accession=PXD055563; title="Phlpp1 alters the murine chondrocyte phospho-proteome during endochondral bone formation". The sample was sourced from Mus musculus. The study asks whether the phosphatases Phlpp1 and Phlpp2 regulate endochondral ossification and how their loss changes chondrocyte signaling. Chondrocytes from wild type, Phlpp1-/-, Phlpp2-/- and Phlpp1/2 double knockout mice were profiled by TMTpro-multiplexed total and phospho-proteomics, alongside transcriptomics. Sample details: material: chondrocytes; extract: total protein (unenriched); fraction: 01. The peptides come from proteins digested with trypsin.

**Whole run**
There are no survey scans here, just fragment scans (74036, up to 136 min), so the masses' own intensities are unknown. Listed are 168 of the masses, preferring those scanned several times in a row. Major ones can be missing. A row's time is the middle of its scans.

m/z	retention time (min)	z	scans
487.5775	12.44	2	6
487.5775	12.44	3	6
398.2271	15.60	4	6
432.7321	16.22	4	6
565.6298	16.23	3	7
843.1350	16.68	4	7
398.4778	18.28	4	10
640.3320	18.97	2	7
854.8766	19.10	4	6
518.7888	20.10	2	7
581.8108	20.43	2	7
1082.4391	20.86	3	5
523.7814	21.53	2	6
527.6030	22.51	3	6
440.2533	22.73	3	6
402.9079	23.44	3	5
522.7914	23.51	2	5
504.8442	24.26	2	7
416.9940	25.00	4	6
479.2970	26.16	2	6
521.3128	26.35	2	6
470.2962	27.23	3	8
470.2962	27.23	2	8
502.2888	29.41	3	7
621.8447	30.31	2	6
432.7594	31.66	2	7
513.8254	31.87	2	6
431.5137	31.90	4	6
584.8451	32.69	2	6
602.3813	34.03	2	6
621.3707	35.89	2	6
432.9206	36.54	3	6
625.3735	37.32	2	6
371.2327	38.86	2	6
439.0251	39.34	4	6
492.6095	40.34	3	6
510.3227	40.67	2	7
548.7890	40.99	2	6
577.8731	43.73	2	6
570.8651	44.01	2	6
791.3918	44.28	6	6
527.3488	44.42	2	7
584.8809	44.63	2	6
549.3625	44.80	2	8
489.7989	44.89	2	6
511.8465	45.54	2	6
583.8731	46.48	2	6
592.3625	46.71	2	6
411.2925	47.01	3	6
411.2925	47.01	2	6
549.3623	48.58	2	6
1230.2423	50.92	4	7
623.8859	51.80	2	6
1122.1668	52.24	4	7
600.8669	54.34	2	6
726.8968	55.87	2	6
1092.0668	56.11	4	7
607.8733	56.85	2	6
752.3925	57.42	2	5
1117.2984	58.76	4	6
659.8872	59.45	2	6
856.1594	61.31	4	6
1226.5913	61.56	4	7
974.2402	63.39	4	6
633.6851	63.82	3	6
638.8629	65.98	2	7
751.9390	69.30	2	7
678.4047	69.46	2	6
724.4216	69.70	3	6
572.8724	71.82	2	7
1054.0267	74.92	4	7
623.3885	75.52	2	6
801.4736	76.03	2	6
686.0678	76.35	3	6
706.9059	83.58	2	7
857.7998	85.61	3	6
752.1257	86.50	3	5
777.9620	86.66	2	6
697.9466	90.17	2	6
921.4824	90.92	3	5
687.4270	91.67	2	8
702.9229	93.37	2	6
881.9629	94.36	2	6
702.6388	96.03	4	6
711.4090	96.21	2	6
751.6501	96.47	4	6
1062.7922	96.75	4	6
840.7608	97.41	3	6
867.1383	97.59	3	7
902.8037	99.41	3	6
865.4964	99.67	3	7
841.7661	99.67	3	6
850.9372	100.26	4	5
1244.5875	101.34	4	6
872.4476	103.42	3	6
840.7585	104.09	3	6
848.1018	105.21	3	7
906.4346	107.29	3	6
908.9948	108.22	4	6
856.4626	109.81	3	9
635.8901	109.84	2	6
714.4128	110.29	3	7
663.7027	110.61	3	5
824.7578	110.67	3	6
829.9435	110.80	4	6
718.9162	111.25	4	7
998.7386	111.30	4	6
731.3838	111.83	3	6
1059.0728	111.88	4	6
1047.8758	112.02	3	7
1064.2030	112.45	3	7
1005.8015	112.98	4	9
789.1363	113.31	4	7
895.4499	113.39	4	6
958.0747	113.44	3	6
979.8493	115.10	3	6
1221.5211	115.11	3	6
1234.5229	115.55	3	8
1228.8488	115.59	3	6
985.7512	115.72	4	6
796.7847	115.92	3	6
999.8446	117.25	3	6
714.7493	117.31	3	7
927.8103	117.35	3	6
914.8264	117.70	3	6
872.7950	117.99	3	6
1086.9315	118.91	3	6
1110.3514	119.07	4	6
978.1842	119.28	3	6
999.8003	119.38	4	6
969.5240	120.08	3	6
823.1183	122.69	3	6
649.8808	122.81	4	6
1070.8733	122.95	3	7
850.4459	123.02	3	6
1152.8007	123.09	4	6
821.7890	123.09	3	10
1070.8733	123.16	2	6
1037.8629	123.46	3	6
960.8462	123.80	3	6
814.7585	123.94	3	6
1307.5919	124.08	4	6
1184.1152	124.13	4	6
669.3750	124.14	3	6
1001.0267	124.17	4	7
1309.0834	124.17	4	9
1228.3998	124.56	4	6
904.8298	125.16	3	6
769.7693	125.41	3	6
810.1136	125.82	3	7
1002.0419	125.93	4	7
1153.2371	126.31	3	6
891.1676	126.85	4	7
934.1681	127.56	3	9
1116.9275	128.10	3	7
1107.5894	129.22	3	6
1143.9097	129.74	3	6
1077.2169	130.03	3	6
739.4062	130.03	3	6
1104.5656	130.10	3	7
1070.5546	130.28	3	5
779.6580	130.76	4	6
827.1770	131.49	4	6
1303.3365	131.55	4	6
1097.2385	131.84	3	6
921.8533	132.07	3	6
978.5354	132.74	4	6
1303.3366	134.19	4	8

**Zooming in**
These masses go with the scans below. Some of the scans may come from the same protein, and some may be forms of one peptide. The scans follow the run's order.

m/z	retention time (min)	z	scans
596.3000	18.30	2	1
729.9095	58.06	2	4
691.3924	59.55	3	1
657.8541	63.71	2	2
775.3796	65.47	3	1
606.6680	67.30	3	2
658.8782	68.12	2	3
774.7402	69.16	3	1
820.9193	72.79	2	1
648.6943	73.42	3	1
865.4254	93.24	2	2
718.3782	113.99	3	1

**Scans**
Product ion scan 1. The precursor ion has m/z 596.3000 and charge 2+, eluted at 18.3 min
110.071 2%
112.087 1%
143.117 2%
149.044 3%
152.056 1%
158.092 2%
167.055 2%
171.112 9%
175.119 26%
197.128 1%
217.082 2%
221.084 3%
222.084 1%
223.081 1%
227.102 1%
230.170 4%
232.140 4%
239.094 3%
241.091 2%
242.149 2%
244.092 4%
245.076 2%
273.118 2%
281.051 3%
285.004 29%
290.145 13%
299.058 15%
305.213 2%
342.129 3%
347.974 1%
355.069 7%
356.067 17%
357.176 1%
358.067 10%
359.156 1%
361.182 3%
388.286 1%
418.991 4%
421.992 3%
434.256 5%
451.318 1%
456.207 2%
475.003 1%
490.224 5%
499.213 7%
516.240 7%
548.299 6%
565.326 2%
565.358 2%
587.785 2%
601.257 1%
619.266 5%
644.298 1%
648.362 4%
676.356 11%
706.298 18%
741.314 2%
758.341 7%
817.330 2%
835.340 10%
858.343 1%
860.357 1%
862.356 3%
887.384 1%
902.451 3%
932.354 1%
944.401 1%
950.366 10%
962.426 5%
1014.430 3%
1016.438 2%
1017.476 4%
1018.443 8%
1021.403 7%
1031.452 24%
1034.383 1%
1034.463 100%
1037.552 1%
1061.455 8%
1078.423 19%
Matched peaks: 175.119 -> y1; 290.145 -> y2; 516.240 -> y4; 644.298 -> y5; 758.341 -> y6; 434.256 -> b1; 548.299 -> b2; 676.356 -> b3; 902.451 -> b5; 1017.476 -> b6; 158.092 -> y1-NH3; 273.118 -> y2-NH3; 499.213 -> y4-NH3; 741.314 -> y6-NH3; 648.362 -> a3; 587.785 -> p-NH3 2+; 342.129 -> int. PED; 112.087 -> imm(R-NH3); 305.213 -> tag ion
Peptide call: (tmtpro)-ENQPEDR (prob. 0.99)

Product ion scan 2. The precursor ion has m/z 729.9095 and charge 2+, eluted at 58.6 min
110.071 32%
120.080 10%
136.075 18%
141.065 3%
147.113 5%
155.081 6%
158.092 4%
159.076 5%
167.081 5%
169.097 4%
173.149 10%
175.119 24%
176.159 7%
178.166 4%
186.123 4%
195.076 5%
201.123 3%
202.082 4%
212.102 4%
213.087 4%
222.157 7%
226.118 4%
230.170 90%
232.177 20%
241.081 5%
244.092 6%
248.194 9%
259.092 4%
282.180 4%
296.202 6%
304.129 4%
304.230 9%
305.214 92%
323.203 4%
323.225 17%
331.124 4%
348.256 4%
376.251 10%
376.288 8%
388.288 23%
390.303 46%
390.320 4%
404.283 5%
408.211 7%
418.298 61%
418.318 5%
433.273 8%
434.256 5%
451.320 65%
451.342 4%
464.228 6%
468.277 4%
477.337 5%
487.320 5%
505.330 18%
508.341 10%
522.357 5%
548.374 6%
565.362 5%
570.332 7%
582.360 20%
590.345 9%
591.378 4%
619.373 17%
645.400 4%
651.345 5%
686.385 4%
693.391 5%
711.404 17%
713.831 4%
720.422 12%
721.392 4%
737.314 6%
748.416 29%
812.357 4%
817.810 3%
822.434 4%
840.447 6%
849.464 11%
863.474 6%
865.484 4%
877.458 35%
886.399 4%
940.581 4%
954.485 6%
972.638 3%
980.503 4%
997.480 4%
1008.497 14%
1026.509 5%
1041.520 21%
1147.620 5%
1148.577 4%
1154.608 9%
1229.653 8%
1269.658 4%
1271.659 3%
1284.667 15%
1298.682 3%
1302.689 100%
Matched peaks: 451.320 -> y1; 582.360 -> y2; 711.404 -> y3; 840.447 -> y4; 954.485 -> y5; 1041.520 -> y6; 418.298 -> b1; 505.330 -> b2; 619.373 -> b3; 748.416 -> b4; 877.458 -> b5; 1008.497 -> b6; 693.391 -> y3-H2O; 822.434 -> y4-H2O; 487.320 -> b2-H2O; 390.303 -> a1; 477.337 -> a2; 591.378 -> a3; 720.422 -> a4; 849.464 -> a5; 980.503 -> a6; 721.392 -> p-NH3 2+; 331.124 -> int. SNE; 305.214 -> tag ion
Peptide call: (tmtpro)-LSNEEMK(tmtpro) (prob. 0.99)

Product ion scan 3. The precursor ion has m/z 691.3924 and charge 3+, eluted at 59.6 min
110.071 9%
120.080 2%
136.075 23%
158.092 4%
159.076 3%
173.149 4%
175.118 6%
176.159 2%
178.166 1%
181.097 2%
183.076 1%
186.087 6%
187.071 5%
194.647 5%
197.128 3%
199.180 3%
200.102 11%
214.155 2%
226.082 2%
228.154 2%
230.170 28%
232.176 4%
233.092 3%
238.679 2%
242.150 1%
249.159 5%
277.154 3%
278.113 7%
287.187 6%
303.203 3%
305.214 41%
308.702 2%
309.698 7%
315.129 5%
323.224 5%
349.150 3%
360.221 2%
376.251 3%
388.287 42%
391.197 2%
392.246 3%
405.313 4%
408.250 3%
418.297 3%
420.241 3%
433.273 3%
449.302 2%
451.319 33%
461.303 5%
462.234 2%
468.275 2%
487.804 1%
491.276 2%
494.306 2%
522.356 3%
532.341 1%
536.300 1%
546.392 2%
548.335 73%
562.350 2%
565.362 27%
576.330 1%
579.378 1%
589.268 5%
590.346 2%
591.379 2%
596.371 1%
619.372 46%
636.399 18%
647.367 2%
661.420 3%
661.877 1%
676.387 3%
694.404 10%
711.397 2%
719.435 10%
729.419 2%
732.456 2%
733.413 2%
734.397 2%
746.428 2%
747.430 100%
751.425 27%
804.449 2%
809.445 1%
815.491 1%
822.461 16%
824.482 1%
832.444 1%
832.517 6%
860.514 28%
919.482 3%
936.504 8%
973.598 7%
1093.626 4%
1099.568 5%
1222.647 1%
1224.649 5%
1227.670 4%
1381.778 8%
Matched peaks: 451.319 -> y1; 565.362 -> y2; 694.404 -> y3; 751.425 -> y4; 822.461 -> y5; 936.504 -> y6; 1099.568 -> y7; 548.335 -> b2; 619.372 -> b3; 747.430 -> b4; 860.514 -> b5; 973.598 -> b6; 676.387 -> y3-H2O; 733.413 -> y4-H2O; 734.397 -> y4-NH3; 804.449 -> y5-H2O; 919.482 -> y6-NH3; 729.419 -> b4-H2O; 405.313 -> a1; 591.379 -> a3; 719.435 -> a4; 832.517 -> a5; 158.092 -> int. NA-CO; 159.076 -> int. DA-CO; 186.087 -> int. NA; 187.071 -> int. DA; 200.102 -> int. AQ; 214.155 -> int. QI-CO; 242.150 -> int. QI; 249.159 -> int. LY-CO; 277.154 -> int. LY; 278.113 -> int. YN; 315.129 -> int. DAQ; 349.150 -> int. YNA; 391.197 -> int. LYN; 462.234 -> int. LYNA; 136.075 -> imm(Y); 305.214 -> tag ion
Peptide call: K(tmtpro)DAQILYNAGENK(tmtpro) (prob. 0.99)

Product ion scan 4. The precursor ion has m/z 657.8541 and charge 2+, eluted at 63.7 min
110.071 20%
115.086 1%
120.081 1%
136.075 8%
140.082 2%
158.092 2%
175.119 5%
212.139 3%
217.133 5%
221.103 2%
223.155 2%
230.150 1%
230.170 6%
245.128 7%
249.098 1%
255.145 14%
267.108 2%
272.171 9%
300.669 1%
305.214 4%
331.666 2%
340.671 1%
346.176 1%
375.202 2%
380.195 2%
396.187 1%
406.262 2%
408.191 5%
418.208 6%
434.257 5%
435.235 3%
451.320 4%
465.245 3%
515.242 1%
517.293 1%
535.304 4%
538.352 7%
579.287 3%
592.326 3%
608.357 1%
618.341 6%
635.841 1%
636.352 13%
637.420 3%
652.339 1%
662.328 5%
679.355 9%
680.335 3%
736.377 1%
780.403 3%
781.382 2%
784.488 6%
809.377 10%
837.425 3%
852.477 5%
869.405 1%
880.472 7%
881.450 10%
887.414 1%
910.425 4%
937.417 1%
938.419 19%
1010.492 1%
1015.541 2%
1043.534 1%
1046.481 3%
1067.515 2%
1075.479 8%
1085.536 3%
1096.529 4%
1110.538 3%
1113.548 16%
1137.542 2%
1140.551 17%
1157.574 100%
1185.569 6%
Matched peaks: 175.119 -> y1; 272.171 -> y2; 435.235 -> y3; 679.355 -> y5; 780.403 -> y6; 881.450 -> y7; 434.257 -> b1; 535.304 -> b2; 636.352 -> b3; 880.472 -> b5; 1043.534 -> b6; 158.092 -> y1-NH3; 255.145 -> y2-NH3; 418.208 -> y3-NH3; 662.328 -> y5-NH3; 331.666 -> y5-NH3 2+; 517.293 -> b2-H2O; 618.341 -> b3-H2O; 406.262 -> a1; 608.357 -> a3; 852.477 -> a5; 1015.541 -> a6; 346.176 -> int. TPF; 408.191 -> int. PFY; 120.081 -> imm(F); 136.075 -> imm(Y); 305.214 -> tag ion
Peptide call: (tmtpro)-ETTPFYPR (prob. 0.99)

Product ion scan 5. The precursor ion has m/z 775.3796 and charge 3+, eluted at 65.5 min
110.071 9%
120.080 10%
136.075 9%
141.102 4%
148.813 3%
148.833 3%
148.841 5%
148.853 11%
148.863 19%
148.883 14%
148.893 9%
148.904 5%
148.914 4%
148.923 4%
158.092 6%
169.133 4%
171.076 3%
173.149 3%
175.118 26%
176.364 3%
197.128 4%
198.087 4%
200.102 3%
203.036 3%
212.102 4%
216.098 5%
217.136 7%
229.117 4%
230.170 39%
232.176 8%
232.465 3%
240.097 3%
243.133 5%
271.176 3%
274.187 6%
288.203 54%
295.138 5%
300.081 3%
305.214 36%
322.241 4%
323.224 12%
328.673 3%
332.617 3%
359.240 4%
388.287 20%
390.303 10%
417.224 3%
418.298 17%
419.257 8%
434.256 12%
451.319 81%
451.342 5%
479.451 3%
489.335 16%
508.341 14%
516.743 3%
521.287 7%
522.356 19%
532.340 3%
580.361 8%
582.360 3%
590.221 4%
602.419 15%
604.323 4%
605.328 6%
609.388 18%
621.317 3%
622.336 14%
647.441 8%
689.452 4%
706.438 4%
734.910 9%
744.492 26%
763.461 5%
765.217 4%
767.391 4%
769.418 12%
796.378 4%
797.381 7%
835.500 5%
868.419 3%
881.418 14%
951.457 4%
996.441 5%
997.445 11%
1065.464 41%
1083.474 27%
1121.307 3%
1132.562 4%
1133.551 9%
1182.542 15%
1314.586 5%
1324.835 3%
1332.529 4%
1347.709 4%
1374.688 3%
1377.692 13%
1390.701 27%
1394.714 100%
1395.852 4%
Matched peaks: 451.319 -> y1; 522.356 -> y2; 609.388 -> y3; 769.418 -> y4; 434.256 -> b1; 521.287 -> b2; 622.336 -> b3; 881.418 -> b6; 996.441 -> b7; 1083.474 -> b8; 1182.542 -> b9; 604.323 -> b3-H2O; 1065.464 -> b8-H2O; 305.214 -> tag ion
Peptide call: (tmtpro)-ESTSGDDSVMIEC(cam)SAK(tmtpro) (prob. 0.99)
Likely interfering peptide: (tmtpro)-LALSQNQQSSGAAGPTGK(tmtpro) (3+, m/z 775.10): 489.335 -> b2; 508.341 -> y2; 602.419 -> b3; 689.452 -> b4; 706.438 -> y4; 763.461 -> y5

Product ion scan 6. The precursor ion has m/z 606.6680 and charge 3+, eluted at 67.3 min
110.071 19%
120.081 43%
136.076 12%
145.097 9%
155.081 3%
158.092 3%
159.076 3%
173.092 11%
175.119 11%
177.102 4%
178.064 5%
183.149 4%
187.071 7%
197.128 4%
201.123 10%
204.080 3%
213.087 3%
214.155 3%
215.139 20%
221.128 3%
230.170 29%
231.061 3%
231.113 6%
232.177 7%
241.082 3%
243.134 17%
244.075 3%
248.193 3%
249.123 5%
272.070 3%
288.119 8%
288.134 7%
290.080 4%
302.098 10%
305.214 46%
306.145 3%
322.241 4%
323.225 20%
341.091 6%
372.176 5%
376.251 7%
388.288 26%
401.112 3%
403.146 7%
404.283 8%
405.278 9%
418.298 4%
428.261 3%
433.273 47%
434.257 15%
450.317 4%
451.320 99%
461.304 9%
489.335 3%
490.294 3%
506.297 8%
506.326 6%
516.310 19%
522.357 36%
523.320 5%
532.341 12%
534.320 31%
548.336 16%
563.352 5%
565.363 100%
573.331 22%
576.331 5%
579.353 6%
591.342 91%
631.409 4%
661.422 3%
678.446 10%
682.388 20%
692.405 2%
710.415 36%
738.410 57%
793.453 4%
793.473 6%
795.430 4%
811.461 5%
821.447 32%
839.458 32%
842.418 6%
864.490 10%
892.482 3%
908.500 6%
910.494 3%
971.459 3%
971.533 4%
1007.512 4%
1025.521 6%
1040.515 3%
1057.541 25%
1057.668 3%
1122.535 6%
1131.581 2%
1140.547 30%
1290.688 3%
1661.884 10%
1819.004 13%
Matched peaks: 451.320 -> y1; 565.363 -> y2; 678.446 -> y3; 793.473 -> y4; 908.500 -> y5; 433.273 -> b1; 534.320 -> b2; 591.342 -> b3; 738.410 -> b4; 839.458 -> b5; 910.494 -> b6; 1025.521 -> b7; 1140.547 -> b8; 548.336 -> y2-NH3; 661.422 -> y3-NH3; 516.310 -> b2-H2O; 573.331 -> b3-H2O; 821.447 -> b5-H2O; 892.482 -> b6-H2O; 1007.512 -> b7-H2O; 1122.535 -> b8-H2O; 405.278 -> a1; 506.326 -> a2; 563.352 -> a3; 710.415 -> a4; 811.461 -> a5; 145.097 -> int. TA-CO; 155.081 -> int. TA-H2O; 159.076 -> int. TG; 173.092 -> int. TA; 187.071 -> int. AD; 221.128 -> int. FT-CO; 231.061 -> int. DD; 231.113 -> int. FT-H2O; 249.123 -> int. FT; 288.119 -> int. TAD; 288.134 -> int. TGF-H2O; 302.098 -> int. ADD; 306.145 -> int. TGF; 403.146 -> int. TADD; 120.081 -> imm(F); 305.214 -> tag ion
Peptide call: (tmtpro)-QTGFTADDINK(tmtpro) (prob. 0.99)

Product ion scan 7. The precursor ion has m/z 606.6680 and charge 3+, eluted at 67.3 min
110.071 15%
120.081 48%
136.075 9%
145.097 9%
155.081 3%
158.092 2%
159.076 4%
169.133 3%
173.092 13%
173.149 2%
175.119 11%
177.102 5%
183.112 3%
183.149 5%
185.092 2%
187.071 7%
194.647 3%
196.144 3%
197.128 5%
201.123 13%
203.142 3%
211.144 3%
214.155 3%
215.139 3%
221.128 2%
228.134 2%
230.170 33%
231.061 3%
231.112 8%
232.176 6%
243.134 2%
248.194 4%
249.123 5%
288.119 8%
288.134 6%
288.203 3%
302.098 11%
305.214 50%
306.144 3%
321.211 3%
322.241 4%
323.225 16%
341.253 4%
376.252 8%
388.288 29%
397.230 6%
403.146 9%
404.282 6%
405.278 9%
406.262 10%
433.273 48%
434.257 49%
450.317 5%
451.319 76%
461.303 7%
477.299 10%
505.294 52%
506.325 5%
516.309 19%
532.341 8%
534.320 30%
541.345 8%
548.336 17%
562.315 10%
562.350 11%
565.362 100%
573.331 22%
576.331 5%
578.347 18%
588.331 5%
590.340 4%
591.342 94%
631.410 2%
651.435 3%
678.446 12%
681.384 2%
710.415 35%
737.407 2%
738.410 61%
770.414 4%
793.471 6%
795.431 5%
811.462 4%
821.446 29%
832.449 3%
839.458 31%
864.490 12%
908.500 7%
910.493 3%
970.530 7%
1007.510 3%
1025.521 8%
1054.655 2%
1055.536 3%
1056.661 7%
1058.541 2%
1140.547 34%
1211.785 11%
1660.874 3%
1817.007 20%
Same precursor as scan 6 and at about the same time. The peaks in common include that scan's b6, b7, b8, y1, y2, y3, y4 and y5.
Matched peaks: 451.319 -> y1; 565.362 -> y2; 678.446 -> y3; 793.471 -> y4; 908.500 -> y5; 433.273 -> b1; 534.320 -> b2; 591.342 -> b3; 738.410 -> b4; 839.458 -> b5; 910.493 -> b6; 1025.521 -> b7; 1140.547 -> b8; 548.336 -> y2-NH3; 516.309 -> b2-H2O; 573.331 -> b3-H2O; 821.446 -> b5-H2O; 1007.510 -> b7-H2O; 405.278 -> a1; 506.325 -> a2; 710.415 -> a4; 811.462 -> a5; 145.097 -> int. TA-CO; 155.081 -> int. TA-H2O; 159.076 -> int. TG; 173.092 -> int. TA; 187.071 -> int. AD; 221.128 -> int. FT-CO; 228.134 -> int. IN; 231.061 -> int. DD; 231.112 -> int. FT-H2O; 249.123 -> int. FT; 288.119 -> int. TAD; 288.134 -> int. TGF-H2O; 302.098 -> int. ADD; 306.144 -> int. TGF; 403.146 -> int. TADD; 120.081 -> imm(F); 305.214 -> tag ion
Peptide call: (tmtpro)-QTGFTADDINK(tmtpro) (prob. 0.99)

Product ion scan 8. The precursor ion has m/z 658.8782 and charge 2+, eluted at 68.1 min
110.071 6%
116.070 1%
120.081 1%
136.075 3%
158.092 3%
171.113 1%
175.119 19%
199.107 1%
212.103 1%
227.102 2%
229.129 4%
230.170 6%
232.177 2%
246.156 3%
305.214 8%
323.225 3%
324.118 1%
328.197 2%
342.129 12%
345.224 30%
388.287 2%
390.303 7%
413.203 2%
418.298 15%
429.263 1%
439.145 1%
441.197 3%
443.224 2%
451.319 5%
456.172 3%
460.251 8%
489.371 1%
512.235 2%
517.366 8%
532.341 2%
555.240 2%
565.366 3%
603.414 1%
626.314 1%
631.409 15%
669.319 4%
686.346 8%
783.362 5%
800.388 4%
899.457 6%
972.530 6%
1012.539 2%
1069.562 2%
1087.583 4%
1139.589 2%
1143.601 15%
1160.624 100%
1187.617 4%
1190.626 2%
Matched peaks: 175.119 -> y1; 246.156 -> y2; 345.224 -> y3; 460.251 -> y4; 686.346 -> y6; 800.388 -> y7; 899.457 -> y8; 418.298 -> b1; 517.366 -> b2; 631.409 -> b3; 972.530 -> b6; 158.092 -> y1-NH3; 229.129 -> y2-NH3; 328.197 -> y3-NH3; 443.224 -> y4-NH3; 669.319 -> y6-NH3; 783.362 -> y7-NH3; 390.303 -> a1; 489.371 -> a2; 603.414 -> a3; 171.113 -> int. VA; 199.107 -> int. PE-CO; 212.103 -> int. NP; 227.102 -> int. PE; 324.118 -> int. PED-H2O; 342.129 -> int. PED; 441.197 -> int. PEDV; 456.172 -> int. NPED; 512.235 -> int. PEDVA; 305.214 -> tag ion
Peptide call: (tmtpro)-LVNPEDVAR (prob. 0.99)

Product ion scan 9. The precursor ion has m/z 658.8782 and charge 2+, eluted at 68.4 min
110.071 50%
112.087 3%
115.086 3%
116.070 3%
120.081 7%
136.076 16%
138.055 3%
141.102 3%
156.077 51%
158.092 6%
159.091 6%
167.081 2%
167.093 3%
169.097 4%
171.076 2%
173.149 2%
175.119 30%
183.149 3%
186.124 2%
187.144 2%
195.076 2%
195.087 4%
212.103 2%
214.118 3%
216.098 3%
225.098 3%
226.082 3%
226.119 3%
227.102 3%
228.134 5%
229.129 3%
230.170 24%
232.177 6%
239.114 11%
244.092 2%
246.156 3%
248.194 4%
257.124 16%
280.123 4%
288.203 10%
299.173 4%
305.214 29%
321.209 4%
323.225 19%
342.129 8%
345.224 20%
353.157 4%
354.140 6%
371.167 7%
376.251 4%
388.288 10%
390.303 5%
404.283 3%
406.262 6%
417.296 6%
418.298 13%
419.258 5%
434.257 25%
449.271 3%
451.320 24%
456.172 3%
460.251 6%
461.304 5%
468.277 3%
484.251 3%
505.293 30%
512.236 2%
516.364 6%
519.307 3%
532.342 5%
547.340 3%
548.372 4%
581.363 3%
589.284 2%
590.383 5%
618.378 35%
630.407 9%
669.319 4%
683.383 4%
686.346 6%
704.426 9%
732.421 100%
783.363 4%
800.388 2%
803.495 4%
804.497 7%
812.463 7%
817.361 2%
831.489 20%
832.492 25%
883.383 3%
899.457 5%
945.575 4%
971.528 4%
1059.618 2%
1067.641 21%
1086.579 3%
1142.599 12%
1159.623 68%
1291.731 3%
The same precursor as scan 8 and at about the same time. Recurring here: scan 8's b1, y1, y2, y3, y4, y6, y7 and y8.
Matched peaks: 175.119 -> y1; 246.156 -> y2; 345.224 -> y3; 460.251 -> y4; 686.346 -> y6; 800.388 -> y7; 899.457 -> y8; 418.298 -> b1; 158.092 -> y1-NH3; 229.129 -> y2-NH3; 669.319 -> y6-NH3; 783.363 -> y7-NH3; 390.303 -> a1; 112.087 -> imm(R-NH3); 305.214 -> tag ion
Peptide call: (tmtpro)-LVNPEDVAR (prob. 0.90)

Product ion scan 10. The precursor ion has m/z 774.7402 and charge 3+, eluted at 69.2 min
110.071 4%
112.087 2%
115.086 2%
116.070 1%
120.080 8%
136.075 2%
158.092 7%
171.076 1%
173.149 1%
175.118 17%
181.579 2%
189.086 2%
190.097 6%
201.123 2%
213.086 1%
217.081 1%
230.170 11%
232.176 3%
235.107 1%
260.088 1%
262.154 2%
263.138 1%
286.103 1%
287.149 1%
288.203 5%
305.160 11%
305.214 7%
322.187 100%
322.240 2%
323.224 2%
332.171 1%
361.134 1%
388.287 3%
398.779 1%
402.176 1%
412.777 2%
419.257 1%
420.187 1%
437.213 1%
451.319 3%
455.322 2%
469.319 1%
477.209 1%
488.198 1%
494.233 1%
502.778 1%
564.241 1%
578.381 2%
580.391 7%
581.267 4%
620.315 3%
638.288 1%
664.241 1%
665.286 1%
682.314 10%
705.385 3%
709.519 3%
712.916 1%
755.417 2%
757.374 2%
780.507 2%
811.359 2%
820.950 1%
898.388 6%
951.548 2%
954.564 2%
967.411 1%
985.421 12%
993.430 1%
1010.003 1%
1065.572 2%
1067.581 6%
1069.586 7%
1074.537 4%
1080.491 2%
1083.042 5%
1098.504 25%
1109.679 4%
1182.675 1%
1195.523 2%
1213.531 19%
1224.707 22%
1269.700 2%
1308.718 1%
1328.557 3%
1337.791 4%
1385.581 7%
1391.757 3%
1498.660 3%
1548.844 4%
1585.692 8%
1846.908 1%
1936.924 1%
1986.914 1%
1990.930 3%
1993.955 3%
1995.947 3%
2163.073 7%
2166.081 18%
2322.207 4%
Matched peaks: 175.118 -> y1; 322.187 -> y2; 437.213 -> y3; 494.233 -> y4; 581.267 -> y5; 682.314 -> y6; 811.359 -> y7; 898.388 -> y8; 985.421 -> y9; 1098.504 -> y10; 1213.531 -> y11; 1328.557 -> y12; 1385.581 -> y13; 1498.660 -> y14; 1585.692 -> y15; 412.777 -> b2 2+; 469.319 -> b3 2+; 1109.679 -> b5; 1224.707 -> b6; 1337.791 -> b7; 712.916 -> b8 2+; 820.950 -> b10 2+; 158.092 -> y1-NH3; 305.160 -> y2-NH3; 420.187 -> y3-NH3; 477.209 -> y4-NH3; 564.241 -> y5-NH3; 665.286 -> y6-NH3; 967.411 -> y9-H2O; 1080.491 -> y10-H2O; 1195.523 -> y11-H2O; 709.519 -> a1; 2322.207 -> p; 171.076 -> int. TS-H2O; 189.086 -> int. TS; 201.123 -> int. SL; 217.081 -> int. SE; 260.088 -> int. SGD; 361.134 -> int. TSGD; 112.087 -> imm(R-NH3); 120.080 -> imm(F); 305.214 -> tag ion
Peptide call: (tmtpro)-K(tmtpro)SLGDDISSETSGDFR (prob. 0.99)

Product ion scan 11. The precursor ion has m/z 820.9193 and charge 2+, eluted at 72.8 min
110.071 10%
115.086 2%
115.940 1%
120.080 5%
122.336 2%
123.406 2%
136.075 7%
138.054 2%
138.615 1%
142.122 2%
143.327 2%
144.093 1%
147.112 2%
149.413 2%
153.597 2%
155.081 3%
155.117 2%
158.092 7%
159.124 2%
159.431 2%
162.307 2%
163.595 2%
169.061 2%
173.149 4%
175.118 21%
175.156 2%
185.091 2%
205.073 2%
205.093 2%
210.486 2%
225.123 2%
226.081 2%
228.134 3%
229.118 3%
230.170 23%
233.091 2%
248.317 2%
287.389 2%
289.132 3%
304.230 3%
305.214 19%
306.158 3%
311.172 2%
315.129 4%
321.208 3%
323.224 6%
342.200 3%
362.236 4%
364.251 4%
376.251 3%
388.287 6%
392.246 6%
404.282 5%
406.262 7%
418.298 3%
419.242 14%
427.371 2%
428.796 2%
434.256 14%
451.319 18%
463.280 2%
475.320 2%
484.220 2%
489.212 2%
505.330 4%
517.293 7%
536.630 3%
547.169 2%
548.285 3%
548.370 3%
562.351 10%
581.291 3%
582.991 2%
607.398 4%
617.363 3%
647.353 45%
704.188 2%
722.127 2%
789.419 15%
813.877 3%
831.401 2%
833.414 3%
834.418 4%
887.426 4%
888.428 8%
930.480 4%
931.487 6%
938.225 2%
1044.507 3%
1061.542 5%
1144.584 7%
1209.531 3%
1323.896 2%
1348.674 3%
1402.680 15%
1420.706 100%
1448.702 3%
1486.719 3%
Matched peaks: 175.118 -> y1; 306.158 -> y2; 419.242 -> y3; 548.285 -> y4; 647.353 -> y5; 833.414 -> y7; 434.256 -> b1; 581.291 -> b2; 158.092 -> y1-NH3; 289.132 -> y2-NH3; 517.293 -> b2-CH4SO; 930.480 -> b6-CH4SO; 1448.702 -> b10-H2O; 406.262 -> a1; 315.129 -> int. QAD; 342.200 -> int. VEL; 305.214 -> tag ion
Peptide call: (tmtpro)-EM(ox)VQADVELMR (prob. 0.99)

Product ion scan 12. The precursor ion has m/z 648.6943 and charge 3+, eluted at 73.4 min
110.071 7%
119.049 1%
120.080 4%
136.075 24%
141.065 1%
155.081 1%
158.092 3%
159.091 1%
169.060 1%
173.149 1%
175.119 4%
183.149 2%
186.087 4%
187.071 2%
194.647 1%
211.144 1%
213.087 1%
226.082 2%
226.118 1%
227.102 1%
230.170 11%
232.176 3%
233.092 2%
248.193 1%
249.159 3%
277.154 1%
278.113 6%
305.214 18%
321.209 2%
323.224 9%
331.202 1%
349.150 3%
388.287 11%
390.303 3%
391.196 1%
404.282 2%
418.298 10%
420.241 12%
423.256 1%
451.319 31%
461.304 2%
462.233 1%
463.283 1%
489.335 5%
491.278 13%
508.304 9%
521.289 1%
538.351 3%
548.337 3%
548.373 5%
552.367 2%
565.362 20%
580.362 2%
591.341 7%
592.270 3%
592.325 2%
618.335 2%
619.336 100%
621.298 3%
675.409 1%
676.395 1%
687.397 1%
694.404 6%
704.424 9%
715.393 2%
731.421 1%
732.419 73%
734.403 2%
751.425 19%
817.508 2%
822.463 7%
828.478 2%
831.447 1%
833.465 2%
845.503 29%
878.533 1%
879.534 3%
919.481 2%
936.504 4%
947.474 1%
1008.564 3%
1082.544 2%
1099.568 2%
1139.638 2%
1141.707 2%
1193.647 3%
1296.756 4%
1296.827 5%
Against scan 3, the neutral mass is about 128.09 Da lighter. The peaks in common include scan 3's y1, y2, y3, y4, y5, y6 and y7. Shifted by that mass: scan 3's b2 to 420.241 (b1 here), b3 to 491.278 (b2 here), b4 to 619.336 (b3 here), b5 to 732.419 (b4 here), b6 to 845.503 (b5 here).
Matched peaks: 451.319 -> y1; 565.362 -> y2; 694.404 -> y3; 751.425 -> y4; 822.463 -> y5; 936.504 -> y6; 1099.568 -> y7; 420.241 -> b1; 491.278 -> b2; 619.336 -> b3; 732.419 -> b4; 845.503 -> b5; 1008.564 -> b6; 1193.647 -> b8; 548.337 -> y2-NH3; 676.395 -> y3-H2O; 734.403 -> y4-NH3; 919.481 -> y6-NH3; 1082.544 -> y7-NH3; 715.393 -> b4-NH3; 828.478 -> b5-NH3; 463.283 -> a2; 591.341 -> a3; 704.424 -> a4; 817.508 -> a5; 158.092 -> int. NA-CO; 169.060 -> int. GE-H2O; 186.087 -> int. NA; 187.071 -> int. GE; 249.159 -> int. LY-CO; 277.154 -> int. LY; 278.113 -> int. YN; 349.150 -> int. YNA; 391.196 -> int. LYN; 462.233 -> int. LYNA; 136.075 -> imm(Y); 305.214 -> tag ion
Peptide call: (tmtpro)-DAQILYNAGENK(tmtpro) (prob. 0.99)

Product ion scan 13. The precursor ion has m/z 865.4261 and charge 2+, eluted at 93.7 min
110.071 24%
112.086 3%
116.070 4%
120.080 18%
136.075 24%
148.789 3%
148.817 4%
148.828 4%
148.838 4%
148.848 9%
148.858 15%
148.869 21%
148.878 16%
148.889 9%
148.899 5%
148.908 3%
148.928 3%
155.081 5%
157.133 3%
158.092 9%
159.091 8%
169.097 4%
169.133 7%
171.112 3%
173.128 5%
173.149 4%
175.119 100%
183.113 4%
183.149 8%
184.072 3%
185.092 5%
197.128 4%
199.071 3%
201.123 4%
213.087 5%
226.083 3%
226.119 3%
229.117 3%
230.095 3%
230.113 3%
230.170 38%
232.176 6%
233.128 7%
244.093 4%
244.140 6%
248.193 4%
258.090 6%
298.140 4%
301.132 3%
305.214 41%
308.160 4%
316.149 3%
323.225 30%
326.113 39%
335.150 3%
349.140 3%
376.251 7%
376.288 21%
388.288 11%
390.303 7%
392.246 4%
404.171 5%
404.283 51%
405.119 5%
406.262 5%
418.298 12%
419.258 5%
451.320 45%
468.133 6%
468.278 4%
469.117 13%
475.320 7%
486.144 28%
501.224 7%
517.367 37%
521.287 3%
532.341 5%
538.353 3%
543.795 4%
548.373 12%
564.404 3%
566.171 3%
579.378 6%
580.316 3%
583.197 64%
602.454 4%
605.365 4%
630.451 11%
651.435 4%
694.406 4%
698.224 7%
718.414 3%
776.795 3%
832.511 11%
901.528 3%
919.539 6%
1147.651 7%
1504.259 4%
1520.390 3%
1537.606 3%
Matched peaks: 175.119 -> y1; 326.113 -> y2; 486.144 -> y3; 583.197 -> y4; 698.224 -> y5; 404.283 -> b1; 517.367 -> b2; 630.451 -> b3; 832.511 -> b5; 919.539 -> b6; 1147.651 -> b8; 158.092 -> y1-NH3; 468.133 -> y3-H2O; 469.117 -> y3-NH3; 566.171 -> y4-NH3; 901.528 -> b6-H2O; 376.288 -> a1; 602.454 -> a3; 298.140 -> int. ISD-H2O; 316.149 -> int. ISD; 112.086 -> imm(R-NH3); 305.214 -> tag ion
Peptide call: (tmtpro)-VLISDSLDPC(cam)C(triox)R (prob. 0.90)

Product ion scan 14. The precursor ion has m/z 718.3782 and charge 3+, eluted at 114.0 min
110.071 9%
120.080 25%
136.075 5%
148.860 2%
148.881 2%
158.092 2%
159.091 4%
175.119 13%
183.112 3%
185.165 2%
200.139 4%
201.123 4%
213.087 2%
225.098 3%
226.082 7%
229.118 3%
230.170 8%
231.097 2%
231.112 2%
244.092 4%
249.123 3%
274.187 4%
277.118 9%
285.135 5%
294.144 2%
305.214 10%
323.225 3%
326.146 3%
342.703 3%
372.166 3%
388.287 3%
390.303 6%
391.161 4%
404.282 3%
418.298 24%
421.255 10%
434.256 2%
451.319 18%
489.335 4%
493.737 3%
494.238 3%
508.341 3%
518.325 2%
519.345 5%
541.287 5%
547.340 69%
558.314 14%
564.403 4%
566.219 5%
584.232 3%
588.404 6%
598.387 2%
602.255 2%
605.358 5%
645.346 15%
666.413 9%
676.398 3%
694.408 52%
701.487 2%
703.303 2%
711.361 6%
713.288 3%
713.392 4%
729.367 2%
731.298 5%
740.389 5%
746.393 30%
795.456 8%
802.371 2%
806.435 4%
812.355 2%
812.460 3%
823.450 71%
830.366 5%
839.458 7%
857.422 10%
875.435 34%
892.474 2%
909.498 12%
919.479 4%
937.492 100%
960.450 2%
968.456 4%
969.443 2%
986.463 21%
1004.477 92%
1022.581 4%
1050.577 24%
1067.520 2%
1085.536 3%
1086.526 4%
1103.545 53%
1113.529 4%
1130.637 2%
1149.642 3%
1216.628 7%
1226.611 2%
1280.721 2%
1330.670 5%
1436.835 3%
Matched peaks: 175.119 -> y1; 274.187 -> y2; 421.255 -> y3; 558.314 -> y4; 645.346 -> y5; 746.393 -> y6; 875.435 -> y7; 1004.477 -> y8; 1103.545 -> y9; 1216.628 -> y10; 1330.670 -> y11; 418.298 -> b1; 547.340 -> b2; 694.408 -> b3; 823.450 -> b4; 937.492 -> b5; 1050.577 -> b6; 1149.642 -> b7; 158.092 -> y1-NH3; 541.287 -> y4-NH3; 729.367 -> y6-NH3; 857.422 -> y7-H2O; 986.463 -> y8-H2O; 493.737 -> y8-H2O 2+; 1085.536 -> y9-H2O; 1086.526 -> y9-NH3; 676.398 -> b3-H2O; 919.479 -> b5-H2O; 390.303 -> a1; 519.345 -> a2; 666.413 -> a3; 795.456 -> a4; 909.498 -> a5; 1022.581 -> a6; 201.123 -> int. VE-CO; 213.087 -> int. ET-H2O; 225.098 -> int. SH; 226.082 -> int. EN-H2O; 229.118 -> int. VE; 231.097 -> int. ET; 244.092 -> int. EN; 249.123 -> int. EF-CO; 277.118 -> int. EF; 285.135 -> int. HF; 326.146 -> int. TSH; 372.166 -> int. SHF; 391.161 -> int. FEN; 110.071 -> imm(H); 120.080 -> imm(F); 305.214 -> tag ion; 494.238 -> y8-H2O 2+ iso1
Peptide call: (tmtpro)-LEFENLVEETSHFVR (prob. 0.99)

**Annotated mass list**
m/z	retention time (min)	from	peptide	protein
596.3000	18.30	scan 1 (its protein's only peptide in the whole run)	(tmtpro)-ENQPEDR	Cdc20 (rests on one peptide)
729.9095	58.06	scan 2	(tmtpro)-LSNEEMK(tmtpro)	Riok3
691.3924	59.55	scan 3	K(tmtpro)DAQILYNAGENK(tmtpro)	Anxa3
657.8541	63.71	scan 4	(tmtpro)-ETTPFYPR	Gmds
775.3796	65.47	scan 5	(tmtpro)-ESTSGDDSVMIEC(cam)SAK(tmtpro)	Hspa14
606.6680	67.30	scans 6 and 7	(tmtpro)-QTGFTADDINK(tmtpro)	Hspa14
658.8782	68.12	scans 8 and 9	(tmtpro)-LVNPEDVAR	Hspa14
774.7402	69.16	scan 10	(tmtpro)-K(tmtpro)SLGDDISSETSGDFR	Anxa3
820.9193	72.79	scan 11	(tmtpro)-EM(ox)VQADVELMR	Gmds
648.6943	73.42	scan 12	(tmtpro)-DAQILYNAGENK(tmtpro)	Anxa3
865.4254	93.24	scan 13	(tmtpro)-VLISDSLDPC(cam)C(triox)R	Phgdh
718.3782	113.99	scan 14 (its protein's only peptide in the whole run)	(tmtpro)-LEFENLVEETSHFVR	Gpc6 (rests on one peptide)

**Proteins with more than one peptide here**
- Scans 3, 10 and 12: 3 peptides of Annexin A3 (Anxa3, O35639). These scans cover residues 138-153 and 177-189 of its 323 residues.
- Scans 4 and 11: 2 peptides of GDP-mannose 4,6 dehydratase (Gmds, Q8K0C9). These scans cover residues 169-176 and 357-367 of its 372 residues.
- Scans 5, 6, 7, 8 and 9: 3 peptides of Heat shock 70 kDa protein 14 (Hspa14, Q99M31). These scans cover residues 110-118, 321-331 and 382-397 of its 509 residues.